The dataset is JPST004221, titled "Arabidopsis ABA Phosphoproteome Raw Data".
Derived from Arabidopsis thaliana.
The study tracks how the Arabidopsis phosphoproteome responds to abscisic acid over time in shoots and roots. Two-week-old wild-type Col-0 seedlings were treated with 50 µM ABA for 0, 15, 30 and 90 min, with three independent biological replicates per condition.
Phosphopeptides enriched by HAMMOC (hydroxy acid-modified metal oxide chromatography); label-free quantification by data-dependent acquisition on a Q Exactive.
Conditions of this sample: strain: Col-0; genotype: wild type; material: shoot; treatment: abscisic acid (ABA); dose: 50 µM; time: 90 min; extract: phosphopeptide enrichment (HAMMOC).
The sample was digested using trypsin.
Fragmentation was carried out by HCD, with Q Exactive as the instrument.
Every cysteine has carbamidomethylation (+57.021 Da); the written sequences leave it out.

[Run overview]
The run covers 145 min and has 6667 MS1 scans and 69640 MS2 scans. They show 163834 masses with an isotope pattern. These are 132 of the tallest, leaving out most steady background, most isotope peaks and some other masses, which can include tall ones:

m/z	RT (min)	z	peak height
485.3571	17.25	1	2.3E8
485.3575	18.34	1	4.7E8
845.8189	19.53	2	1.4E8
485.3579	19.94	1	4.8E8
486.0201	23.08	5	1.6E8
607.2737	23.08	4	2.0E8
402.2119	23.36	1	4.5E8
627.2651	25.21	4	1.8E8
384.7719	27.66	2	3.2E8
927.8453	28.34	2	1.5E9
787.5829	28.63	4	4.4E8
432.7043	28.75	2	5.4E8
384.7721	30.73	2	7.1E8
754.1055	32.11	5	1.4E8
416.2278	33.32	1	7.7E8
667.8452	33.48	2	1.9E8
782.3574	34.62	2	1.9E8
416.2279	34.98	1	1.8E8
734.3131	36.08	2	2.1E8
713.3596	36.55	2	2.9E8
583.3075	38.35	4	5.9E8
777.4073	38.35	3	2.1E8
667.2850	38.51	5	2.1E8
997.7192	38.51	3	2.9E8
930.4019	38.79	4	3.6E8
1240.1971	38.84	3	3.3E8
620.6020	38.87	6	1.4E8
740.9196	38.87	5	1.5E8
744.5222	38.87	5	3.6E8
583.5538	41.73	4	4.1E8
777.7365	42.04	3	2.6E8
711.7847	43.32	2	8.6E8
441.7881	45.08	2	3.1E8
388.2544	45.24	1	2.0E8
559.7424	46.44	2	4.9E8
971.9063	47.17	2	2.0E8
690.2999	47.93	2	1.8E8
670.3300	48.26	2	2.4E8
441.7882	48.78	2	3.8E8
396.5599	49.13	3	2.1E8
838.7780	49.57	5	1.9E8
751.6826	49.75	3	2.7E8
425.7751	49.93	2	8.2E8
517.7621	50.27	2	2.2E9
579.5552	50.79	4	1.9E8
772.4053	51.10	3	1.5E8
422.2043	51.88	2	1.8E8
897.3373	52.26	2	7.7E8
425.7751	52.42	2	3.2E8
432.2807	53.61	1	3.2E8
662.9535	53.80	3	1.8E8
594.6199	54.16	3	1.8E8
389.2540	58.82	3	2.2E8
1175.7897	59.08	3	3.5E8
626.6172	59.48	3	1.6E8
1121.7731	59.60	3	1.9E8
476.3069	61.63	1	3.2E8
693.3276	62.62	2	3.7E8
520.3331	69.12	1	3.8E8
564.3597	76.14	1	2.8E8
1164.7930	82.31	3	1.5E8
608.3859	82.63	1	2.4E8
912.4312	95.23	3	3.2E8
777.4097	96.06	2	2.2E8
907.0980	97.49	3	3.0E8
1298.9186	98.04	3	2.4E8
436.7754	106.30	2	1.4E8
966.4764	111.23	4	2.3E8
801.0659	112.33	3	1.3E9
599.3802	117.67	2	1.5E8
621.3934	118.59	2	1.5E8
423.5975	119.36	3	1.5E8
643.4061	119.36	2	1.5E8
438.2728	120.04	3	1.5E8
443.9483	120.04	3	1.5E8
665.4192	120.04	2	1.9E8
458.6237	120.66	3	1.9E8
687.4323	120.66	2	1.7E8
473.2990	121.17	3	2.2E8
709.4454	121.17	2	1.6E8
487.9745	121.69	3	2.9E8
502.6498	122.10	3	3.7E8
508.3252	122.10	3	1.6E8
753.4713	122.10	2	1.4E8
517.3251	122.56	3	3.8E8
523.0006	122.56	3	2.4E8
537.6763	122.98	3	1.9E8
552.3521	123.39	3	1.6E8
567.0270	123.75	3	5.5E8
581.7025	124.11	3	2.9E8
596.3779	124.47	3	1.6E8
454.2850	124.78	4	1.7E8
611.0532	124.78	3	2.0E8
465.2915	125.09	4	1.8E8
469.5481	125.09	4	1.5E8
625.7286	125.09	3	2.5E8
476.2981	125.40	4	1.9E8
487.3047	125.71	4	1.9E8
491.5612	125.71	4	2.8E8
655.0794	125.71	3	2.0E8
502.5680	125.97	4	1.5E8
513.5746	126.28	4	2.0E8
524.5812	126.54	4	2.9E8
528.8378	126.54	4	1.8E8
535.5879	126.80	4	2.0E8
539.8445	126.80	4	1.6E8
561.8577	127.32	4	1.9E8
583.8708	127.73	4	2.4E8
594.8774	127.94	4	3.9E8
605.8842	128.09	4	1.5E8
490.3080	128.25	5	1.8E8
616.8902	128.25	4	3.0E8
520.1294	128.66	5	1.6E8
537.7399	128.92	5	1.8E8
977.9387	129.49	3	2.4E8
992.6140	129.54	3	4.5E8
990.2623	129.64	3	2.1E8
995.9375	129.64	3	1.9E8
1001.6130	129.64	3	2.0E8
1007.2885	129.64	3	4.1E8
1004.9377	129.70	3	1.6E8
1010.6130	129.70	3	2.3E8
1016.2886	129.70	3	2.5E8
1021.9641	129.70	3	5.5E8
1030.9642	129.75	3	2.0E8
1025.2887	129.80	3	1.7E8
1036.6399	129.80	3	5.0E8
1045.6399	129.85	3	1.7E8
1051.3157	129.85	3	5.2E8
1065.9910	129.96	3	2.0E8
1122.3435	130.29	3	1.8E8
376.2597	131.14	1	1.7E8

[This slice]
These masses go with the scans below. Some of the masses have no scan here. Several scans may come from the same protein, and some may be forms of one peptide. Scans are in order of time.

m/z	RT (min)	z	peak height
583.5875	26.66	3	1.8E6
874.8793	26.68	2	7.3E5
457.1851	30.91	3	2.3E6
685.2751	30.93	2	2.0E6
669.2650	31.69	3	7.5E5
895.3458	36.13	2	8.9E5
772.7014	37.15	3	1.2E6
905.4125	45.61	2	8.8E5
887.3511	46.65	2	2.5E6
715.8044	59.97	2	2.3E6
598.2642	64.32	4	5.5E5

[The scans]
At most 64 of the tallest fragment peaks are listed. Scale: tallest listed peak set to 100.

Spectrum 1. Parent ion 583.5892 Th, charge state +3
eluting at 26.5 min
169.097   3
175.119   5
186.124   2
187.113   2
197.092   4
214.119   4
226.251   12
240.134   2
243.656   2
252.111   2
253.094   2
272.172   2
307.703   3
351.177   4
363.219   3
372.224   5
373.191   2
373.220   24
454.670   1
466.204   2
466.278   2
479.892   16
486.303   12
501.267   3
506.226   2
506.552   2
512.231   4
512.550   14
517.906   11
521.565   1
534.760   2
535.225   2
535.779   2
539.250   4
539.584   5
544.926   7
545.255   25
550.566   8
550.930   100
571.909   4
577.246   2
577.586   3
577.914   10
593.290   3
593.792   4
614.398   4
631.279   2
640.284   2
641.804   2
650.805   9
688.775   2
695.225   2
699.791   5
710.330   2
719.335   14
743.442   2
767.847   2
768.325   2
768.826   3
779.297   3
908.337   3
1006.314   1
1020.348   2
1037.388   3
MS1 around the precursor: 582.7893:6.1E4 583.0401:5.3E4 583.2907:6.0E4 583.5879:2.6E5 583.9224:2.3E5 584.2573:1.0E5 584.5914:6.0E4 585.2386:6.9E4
Best candidate: VNHDDS(ph)EEEKLPTR
Estimated probability: 99%
From: Regulator of Vps4 activity in the MVB pathway protein (ISTL5, F4ITF9)
Matched peaks: 175.119 y1; 186.124 a2; 187.113 y3 2+; 197.092 b2-NH3; 214.119 b2; 243.656 y4 2+; 252.111 int(NH); 253.094 int(HD); 307.703 y5 2+; 351.177 b3; 363.219 y6-H2O 2+; 372.224 y6 2+; 373.220 y3; 454.670 b8-H3PO4 2+; 466.204 b4; 486.303 y4; 501.267 y8 2+; 512.550 y12 3+; 535.779 y9-H3PO4 2+; 550.566 y13 3+; 550.930 parent-H3PO4 3+; 577.586 parent-H2O 3+; 577.914 parent-NH3 3+; 593.290 y10-H3PO4 2+; 593.792 y10-H3PO4 2+ iso1; 614.398 y5; 650.805 y11-H3PO4 2+; 688.775 b11 2+; 699.791 y11 2+; 719.335 y12-H3PO4 2+; 743.442 y6; 768.325 y12 2+; 768.826 y12 2+ iso1; 779.297 b7-H3PO4; 908.337 b8-H3PO4; 1006.314 b8; 1037.388 b9-H3PO4

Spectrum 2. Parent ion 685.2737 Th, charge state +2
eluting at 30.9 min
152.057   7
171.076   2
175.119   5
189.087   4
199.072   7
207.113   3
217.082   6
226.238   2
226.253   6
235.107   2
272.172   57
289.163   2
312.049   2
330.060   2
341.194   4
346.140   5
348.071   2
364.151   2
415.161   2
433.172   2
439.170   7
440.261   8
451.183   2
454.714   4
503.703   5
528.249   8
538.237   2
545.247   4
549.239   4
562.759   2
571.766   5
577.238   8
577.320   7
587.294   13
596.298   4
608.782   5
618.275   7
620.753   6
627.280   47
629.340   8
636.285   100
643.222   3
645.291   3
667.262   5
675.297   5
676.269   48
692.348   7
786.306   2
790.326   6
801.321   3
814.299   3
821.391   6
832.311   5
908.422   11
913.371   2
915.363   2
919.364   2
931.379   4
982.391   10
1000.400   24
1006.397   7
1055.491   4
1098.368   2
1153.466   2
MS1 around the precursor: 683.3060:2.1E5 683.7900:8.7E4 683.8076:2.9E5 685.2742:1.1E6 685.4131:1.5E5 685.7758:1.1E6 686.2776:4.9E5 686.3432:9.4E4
Best candidate: ESFSEDHVS(ph)PR
Estimated probability: 99%
From: Regulator of Vps4 activity in the MVB pathway protein (ISTL5, F4ITF9)
Matched peaks: 175.119 y1; 189.087 a2; 199.072 b2-H2O; 207.113 int(SF-CO); 217.082 b2; 235.107 int(SF); 272.172 y2; 289.163 y5-H3PO4 2+; 341.194 y3-H3PO4; 346.140 b3-H2O; 364.151 b3; 433.172 b4-H2O; 439.170 y3; 440.261 y4-H3PO4; 451.183 b4; 454.714 y8-H3PO4 2+; 503.703 y8 2+; 528.249 y9-H3PO4 2+; 538.237 y4; 571.766 y10-H3PO4 2+; 577.238 y9 2+; 577.320 y5-H3PO4; 620.753 y10 2+; 636.285 parent-H3PO4 2+; 675.297 y5; 676.269 parent-H2O 2+; 692.348 y6-H3PO4; 790.326 y6; 814.299 b7-H2O; 821.391 y7-H3PO4; 832.311 b7; 908.422 y8-H3PO4; 913.371 b8-H2O; 919.364 y7; 931.379 b8; 1000.400 b9-H3PO4; 1006.397 y8; 1055.491 y9-H3PO4; 1098.368 b9; 1153.466 y9

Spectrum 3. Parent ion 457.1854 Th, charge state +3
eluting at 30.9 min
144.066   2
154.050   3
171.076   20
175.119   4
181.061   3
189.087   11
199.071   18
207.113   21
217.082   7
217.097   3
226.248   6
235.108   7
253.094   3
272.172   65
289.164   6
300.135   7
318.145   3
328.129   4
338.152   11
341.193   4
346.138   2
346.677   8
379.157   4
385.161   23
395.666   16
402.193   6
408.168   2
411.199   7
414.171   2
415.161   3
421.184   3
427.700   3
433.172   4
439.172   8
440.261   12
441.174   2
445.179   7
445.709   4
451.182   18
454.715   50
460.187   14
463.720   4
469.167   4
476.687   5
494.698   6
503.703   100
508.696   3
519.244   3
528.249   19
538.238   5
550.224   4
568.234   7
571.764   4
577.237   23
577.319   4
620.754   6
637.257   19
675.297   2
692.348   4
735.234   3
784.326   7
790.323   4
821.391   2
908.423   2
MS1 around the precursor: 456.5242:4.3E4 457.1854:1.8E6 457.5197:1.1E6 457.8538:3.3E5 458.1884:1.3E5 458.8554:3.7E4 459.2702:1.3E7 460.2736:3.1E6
Same neutral mass as scan 2, in a different charge state and at about the same time. The peaks in common include that scan's y2, y3, y4, y5, y6, y8 2+, y9 2+ and y10 2+.
Best candidate: ESFSEDHVS(ph)PR
Estimated probability: 99%
From: Regulator of Vps4 activity in the MVB pathway protein (ISTL5, F4ITF9)
Matched peaks: 175.119 y1; 189.087 a2; 199.071 b2-H2O; 207.113 int(SF-CO); 217.082 b2; 217.097 int(SF-H2O); 235.108 int(SF); 253.094 int(DH); 272.172 y2; 289.164 y5-H3PO4 2+; 338.152 y5 2+; 341.193 y3-H3PO4; 346.138 b3-H2O; 346.677 y6-H3PO4 2+; 385.161 y9 3+; 395.666 y6 2+; 411.199 y7-H3PO4 2+; 414.171 y10 3+; 433.172 b4-H2O; 439.172 y3; 440.261 y4-H3PO4; 451.182 b4; 454.715 y8-H3PO4 2+; 460.187 y7 2+; 469.167 int(SEDH); 494.698 y8-H2O 2+; 503.703 y8 2+; 528.249 y9-H3PO4 2+; 538.238 y4; 568.234 y9-H2O 2+; 571.764 y10-H3PO4 2+; 577.237 y9 2+; 577.319 y5-H3PO4; 620.754 y10 2+; 675.297 y5; 692.348 y6-H3PO4; 790.323 y6; 821.391 y7-H3PO4; 908.423 y8-H3PO4

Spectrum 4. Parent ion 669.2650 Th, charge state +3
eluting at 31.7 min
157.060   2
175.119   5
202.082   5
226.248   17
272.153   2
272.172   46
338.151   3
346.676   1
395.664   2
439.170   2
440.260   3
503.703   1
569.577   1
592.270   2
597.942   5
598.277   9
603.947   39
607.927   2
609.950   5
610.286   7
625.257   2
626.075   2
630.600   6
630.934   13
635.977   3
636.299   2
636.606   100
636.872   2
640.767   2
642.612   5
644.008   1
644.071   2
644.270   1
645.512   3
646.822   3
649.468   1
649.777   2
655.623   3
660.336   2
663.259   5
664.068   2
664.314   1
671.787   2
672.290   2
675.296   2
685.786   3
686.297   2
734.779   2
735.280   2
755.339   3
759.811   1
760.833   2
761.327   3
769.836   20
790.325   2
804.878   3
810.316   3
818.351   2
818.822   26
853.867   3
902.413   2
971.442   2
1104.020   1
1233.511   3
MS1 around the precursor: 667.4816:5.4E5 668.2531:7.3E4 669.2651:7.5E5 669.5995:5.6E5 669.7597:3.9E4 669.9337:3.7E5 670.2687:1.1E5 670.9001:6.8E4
Against scan 3, this peptide measures about 636.24 Da heavier. Recurring here: scan 3's y1, y2, y3, y5, y5 2+, y6, y6 2+ and y8 2+.
Best candidate: SNAQRES(ph)FSEDHVS(ph)PR
Estimated probability: 95%
From: Regulator of Vps4 activity in the MVB pathway protein (ISTL5, F4ITF9)
Matched peaks: 175.119 y1; 202.082 b2; 272.172 y2; 338.151 y5 2+; 346.676 y6-H3PO4 2+; 395.664 y6 2+; 439.170 y3; 440.260 y4-H3PO4; 503.703 y8 2+; 636.606 parent-H3PO4 3+; 663.259 parent-H2O 3+; 675.296 y5; 685.786 b12-H3PO4 2+; 734.779 b12 2+; 735.280 b12 2+ iso1; 755.339 b7-H3PO4; 790.325 y6; 818.351 y13-H3PO4 2+; 818.822 b14-H3PO4 2+; 853.867 y14-H3PO4 2+; 902.413 b8-H3PO4; 1233.511 b11-H3PO4

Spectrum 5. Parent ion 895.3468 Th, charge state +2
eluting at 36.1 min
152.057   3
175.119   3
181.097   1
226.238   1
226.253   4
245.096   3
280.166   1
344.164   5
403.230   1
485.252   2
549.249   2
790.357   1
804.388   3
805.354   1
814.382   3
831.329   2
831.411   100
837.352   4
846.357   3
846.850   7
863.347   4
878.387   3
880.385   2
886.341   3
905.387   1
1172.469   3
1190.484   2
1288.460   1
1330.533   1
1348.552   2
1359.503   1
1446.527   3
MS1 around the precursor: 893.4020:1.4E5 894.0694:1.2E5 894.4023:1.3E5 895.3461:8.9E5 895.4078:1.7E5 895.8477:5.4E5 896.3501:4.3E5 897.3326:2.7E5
Best candidate: M(ox)PVSAS(ph)SEDEEEVER
Estimated probability: 55%
Competing matches: M(ox)PVSASS(ph)EDEEEVER, 40%
The peaks do not settle the modification site.
From: Regulator of Vps4 activity in the MVB pathway protein (ISTL5, F4ITF9)
Matched peaks (first sequence): 175.119 y1; 181.097 b2-CH4SO; 245.096 b2; 280.166 b3-CH4SO; 344.164 b3; 403.230 y3; 790.357 y6; 846.357 parent-H3PO4 2+; 863.347 parent-CH4SO 2+; 886.341 parent-H2O 2+; 905.387 y7; 1190.484 y10-H3PO4; 1288.460 y10; 1348.552 y12-H3PO4; 1359.503 y11; 1446.527 y12

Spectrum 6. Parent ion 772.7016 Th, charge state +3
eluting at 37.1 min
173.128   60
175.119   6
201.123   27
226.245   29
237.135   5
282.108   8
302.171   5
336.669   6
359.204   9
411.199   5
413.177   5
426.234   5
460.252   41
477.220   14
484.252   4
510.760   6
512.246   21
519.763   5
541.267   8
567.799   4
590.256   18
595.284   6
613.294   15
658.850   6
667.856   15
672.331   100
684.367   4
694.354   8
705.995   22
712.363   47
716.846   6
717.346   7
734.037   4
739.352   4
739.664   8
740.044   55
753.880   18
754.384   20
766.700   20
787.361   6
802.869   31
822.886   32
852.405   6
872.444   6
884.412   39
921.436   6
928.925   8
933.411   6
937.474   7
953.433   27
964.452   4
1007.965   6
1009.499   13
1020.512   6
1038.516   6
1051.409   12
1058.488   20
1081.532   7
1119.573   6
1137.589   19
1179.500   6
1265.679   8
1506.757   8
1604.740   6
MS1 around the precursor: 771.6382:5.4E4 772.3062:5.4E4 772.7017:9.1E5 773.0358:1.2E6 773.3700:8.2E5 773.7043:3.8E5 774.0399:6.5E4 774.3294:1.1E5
Best candidate: TVTSSHVPQTVKS(ph)PDPDTPSR
Estimated probability: 99%
From: Regulator of Vps4 activity in the MVB pathway protein (ISTL5, F4ITF9)
Matched peaks: 173.128 a2; 175.119 y1; 201.123 b2; 237.135 int(HV); 302.171 b3; 336.669 y6 2+; 359.204 y3; 411.199 int(SSHV); 413.177 int(TSSH); 426.234 int(VPQT); 460.252 y4; 477.220 y9-H3PO4 2+; 510.760 b10-H2O 2+; 519.763 b10 2+; 541.267 y10-H3PO4 2+; 590.256 y10 2+; 595.284 b6-H2O; 613.294 b6; 667.856 b13-H3PO4 2+; 672.331 y6; 684.367 a7; 694.354 b7-H2O; 705.995 y19 3+; 712.363 b7; 716.846 b13 2+; 717.346 b13 2+ iso1; 740.044 parent-H3PO4 3+; 753.880 y14-H3PO4 2+; 754.384 y14-H3PO4 2+ iso1; 766.700 parent-H2O 3+; 787.361 y7; 802.869 y14 2+; 822.886 b15 2+; 852.405 y15 2+; 884.412 y8; 928.925 b17 2+; 937.474 b9; 953.433 y9-H3PO4; 964.452 y17 2+; 1007.965 y18 2+; 1009.499 y19-H3PO4 2+; 1020.512 b10-H2O; 1038.516 b10; 1051.409 y9; 1058.488 y19 2+; 1081.532 y10-H3PO4; 1119.573 b11-H2O; 1137.589 b11; 1179.500 y10; 1265.679 b12; 1506.757 y14-H3PO4; 1604.740 y14

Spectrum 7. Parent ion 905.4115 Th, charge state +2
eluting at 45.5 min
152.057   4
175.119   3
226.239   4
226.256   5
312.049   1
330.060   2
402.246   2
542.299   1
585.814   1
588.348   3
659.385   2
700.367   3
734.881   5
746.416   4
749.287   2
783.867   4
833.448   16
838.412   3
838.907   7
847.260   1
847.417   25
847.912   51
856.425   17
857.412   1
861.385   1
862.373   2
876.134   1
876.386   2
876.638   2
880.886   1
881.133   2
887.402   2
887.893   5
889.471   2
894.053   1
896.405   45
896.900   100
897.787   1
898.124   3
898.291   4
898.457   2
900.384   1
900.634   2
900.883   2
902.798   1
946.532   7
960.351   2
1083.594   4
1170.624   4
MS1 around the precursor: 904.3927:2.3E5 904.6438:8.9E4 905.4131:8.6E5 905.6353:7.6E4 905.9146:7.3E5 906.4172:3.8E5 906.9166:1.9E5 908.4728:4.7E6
Best candidate: QDS(ph)TQSHISSASVNLR
Estimated probability: 95%
From: Regulator of Vps4 activity in the MVB pathway protein (ISTL5, F4ITF9)
Matched peaks: 175.119 y1; 402.246 y3; 542.299 y10 2+; 585.814 y11 2+; 588.348 y5; 659.385 y6; 700.367 y13 2+; 734.881 y14-H3PO4 2+; 746.416 y7; 783.867 y14 2+; 833.448 y8; 847.260 b7-NH3; 856.425 parent-H3PO4 2+; 896.405 parent-H2O 2+; 896.900 parent-NH3 2+; 946.532 y9; 960.351 b8-NH3; 1083.594 y10; 1170.624 y11

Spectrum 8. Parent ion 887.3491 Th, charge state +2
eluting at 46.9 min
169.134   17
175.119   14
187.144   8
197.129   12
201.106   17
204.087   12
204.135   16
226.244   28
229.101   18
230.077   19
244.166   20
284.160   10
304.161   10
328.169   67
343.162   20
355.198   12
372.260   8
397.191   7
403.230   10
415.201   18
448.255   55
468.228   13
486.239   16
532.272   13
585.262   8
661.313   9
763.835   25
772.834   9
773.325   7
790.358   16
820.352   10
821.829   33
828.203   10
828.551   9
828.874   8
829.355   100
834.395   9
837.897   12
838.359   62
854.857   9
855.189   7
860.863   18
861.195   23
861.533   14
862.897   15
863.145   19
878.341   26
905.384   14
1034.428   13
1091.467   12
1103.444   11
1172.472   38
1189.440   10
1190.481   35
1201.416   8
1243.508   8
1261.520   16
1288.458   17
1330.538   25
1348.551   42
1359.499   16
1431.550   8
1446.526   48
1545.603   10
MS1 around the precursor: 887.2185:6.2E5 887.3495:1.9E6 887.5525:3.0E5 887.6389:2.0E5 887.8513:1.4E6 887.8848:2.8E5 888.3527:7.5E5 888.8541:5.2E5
Best candidate: MPVSASS(ph)EDEEEVER
Estimated probability: 98%
From: Regulator of Vps4 activity in the MVB pathway protein (ISTL5, F4ITF9)
Matched peaks: 169.134 int(PV-CO); 175.119 y1; 197.129 int(PV); 201.106 a2; 229.101 b2; 284.160 int(PVS); 304.161 y2; 328.169 b3; 355.198 int(PVSA); 397.191 b4-H2O; 403.230 y3; 415.201 b4; 468.228 b5-H2O; 486.239 b5; 532.272 y4; 661.313 y5; 772.834 y14-H3PO4 2+; 773.325 y6-NH3; 790.358 y6; 821.829 y14 2+; 838.359 parent-H3PO4 2+; 878.341 parent-H2O 2+; 905.384 y7; 1034.428 y8; 1103.444 y9-H3PO4; 1190.481 y10-H3PO4; 1201.416 y9; 1261.520 y11-H3PO4; 1288.458 y10; 1348.551 y12-H3PO4; 1359.499 y11; 1446.526 y12; 1545.603 y13

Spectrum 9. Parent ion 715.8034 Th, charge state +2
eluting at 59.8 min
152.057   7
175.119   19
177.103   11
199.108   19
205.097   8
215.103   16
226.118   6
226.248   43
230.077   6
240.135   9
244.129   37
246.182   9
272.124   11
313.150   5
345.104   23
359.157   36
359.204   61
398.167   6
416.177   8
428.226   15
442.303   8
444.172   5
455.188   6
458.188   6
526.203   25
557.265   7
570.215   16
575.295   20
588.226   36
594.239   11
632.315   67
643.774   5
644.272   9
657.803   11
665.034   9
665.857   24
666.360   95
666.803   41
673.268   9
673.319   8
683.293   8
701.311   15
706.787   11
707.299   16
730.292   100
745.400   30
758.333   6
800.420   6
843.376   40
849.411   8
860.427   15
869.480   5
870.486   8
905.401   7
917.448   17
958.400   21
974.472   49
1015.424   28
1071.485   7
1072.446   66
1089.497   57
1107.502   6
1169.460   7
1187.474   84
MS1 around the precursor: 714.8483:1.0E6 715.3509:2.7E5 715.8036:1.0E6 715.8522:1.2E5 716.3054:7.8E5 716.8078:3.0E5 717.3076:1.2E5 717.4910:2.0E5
Best candidate: SGVDGGDIGFS(ph)PSR
Estimated probability: 99%
From: Uncharacterized protein F24G16.150 (F24G16.150, Q9M1Y6)
Matched peaks: 175.119 y1; 177.103 int(GF-CO); 205.097 int(GF); 215.103 int(VD); 226.118 b3-H2O; 230.077 int(DGG); 244.129 b3; 272.124 int(GVD); 345.104 int(DGGD); 359.157 b4; 359.204 y3; 398.167 b5-H2O; 416.177 b5; 428.226 y4-H3PO4; 455.188 b6-H2O; 526.203 y4; 570.215 b7-H2O; 575.295 y5-H3PO4; 588.226 b7; 594.239 y11 2+; 632.315 y6-H3PO4; 643.774 y12 2+; 673.268 y5; 673.319 a8; 701.311 b8; 730.292 y6; 745.400 y7-H3PO4; 758.333 b9; 843.376 y7; 860.427 y8-H3PO4; 905.401 b10; 917.448 y9-H3PO4; 958.400 y8; 974.472 y10-H3PO4; 1015.424 y9; 1072.446 y10; 1089.497 y11-H3PO4; 1169.460 b12; 1187.474 y11

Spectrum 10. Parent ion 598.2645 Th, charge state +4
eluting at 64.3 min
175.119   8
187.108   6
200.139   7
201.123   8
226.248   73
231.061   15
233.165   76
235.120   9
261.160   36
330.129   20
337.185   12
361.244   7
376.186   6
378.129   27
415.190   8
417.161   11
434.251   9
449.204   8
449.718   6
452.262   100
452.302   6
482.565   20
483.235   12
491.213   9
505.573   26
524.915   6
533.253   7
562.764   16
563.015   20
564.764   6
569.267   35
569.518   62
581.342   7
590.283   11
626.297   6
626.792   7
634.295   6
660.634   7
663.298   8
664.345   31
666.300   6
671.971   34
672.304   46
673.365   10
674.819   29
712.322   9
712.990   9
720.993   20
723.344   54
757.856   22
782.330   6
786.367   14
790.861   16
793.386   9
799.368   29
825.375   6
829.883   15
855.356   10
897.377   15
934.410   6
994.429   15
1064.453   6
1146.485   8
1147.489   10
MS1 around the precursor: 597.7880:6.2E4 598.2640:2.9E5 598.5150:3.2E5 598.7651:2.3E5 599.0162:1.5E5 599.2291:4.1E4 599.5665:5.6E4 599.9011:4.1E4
Best candidate: LFDDVSTS(ph)PPASYHEPDPHAK
Estimated probability: 95%
From: Regulator of Vps4 activity in the MVB pathway protein (ISTL5, F4ITF9)
Matched peaks: 200.139 y2-H2O; 201.123 y2-NH3; 233.165 a2; 261.160 b2; 330.129 int(DDV); 376.186 b3; 378.129 int(FDD); 417.161 int(DDVS); 434.251 y4-H2O; 452.262 y4; 482.565 y13 3+; 491.213 b4; 590.283 b5; 626.297 y11 2+; 626.792 y11 2+ iso1; 664.345 y6; 666.300 y12-NH3 2+; 674.819 y12 2+; 723.344 y13 2+; 757.856 y14-H3PO4 2+; 793.386 y7

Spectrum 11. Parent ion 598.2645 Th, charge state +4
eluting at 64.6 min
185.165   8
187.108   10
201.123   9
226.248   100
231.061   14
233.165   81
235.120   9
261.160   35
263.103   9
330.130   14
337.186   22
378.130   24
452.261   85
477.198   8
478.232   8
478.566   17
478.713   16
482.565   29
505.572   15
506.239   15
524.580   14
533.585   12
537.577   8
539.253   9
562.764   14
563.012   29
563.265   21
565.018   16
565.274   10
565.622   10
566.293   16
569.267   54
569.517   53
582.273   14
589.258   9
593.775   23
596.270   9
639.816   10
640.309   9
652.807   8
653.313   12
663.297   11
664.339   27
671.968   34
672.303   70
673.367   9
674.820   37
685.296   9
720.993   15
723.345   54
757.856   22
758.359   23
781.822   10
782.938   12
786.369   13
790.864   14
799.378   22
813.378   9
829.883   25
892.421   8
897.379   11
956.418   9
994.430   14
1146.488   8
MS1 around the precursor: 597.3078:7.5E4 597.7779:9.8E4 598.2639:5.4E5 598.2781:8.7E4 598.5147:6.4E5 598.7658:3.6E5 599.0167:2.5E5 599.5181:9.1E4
Same precursor as scan 10 and at about the same time. Shared peaks include scan 10's b2, y4, y6, y12 2+, y13 2+ and y13 3+.
Best candidate: LFDDVSTS(ph)PPASYHEPDPHAK
Estimated probability: 85%
Competing matches: LFDDVS(ph)TSPPASYHEPDPHAK, 5%
The peaks do not settle the modification site.
From: Regulator of Vps4 activity in the MVB pathway protein (ISTL5, F4ITF9)
Matched peaks (first sequence): 201.123 y2-NH3; 233.165 a2; 261.160 b2; 330.130 int(DDV); 378.130 int(FDD); 452.261 y4; 477.198 int(FDDV); 482.565 y13 3+; 664.339 y6; 674.820 y12 2+; 685.296 int(PASYHE); 723.345 y13 2+; 757.856 y14-H3PO4 2+; 758.359 y14-H3PO4 2+ iso1

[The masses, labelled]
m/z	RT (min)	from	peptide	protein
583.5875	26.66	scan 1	VNHDDS(ph)EEEKLPTR	ISTL5
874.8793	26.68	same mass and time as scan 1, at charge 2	VNHDDS(ph)EEEKLPTR	ISTL5
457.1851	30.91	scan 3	ESFSEDHVS(ph)PR	ISTL5
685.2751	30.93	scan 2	ESFSEDHVS(ph)PR	ISTL5
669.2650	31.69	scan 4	SNAQRES(ph)FSEDHVS(ph)PR	ISTL5
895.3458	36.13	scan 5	M(ox)PVSAS(ph)SEDEEEVER (site uncertain)	ISTL5
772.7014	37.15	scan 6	TVTSSHVPQTVKS(ph)PDPDTPSR	ISTL5
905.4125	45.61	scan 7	QDS(ph)TQSHISSASVNLR	ISTL5
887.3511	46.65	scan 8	MPVSASS(ph)EDEEEVER	ISTL5
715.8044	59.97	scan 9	SGVDGGDIGFS(ph)PSR	F24G16.150
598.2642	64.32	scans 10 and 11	LFDDVSTS(ph)PPASYHEPDPHAK	ISTL5

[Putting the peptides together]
- Scans 1, 2, 3, 4, 5, 6, 7, 8, 10 and 11: 7 peptides of Regulator of Vps4 activity in the MVB pathway protein (ISTL5, F4ITF9). These scans cover residues 343-358, 368-383, 593-613, 781-794, 820-834 and 886-906 of its 937 residues.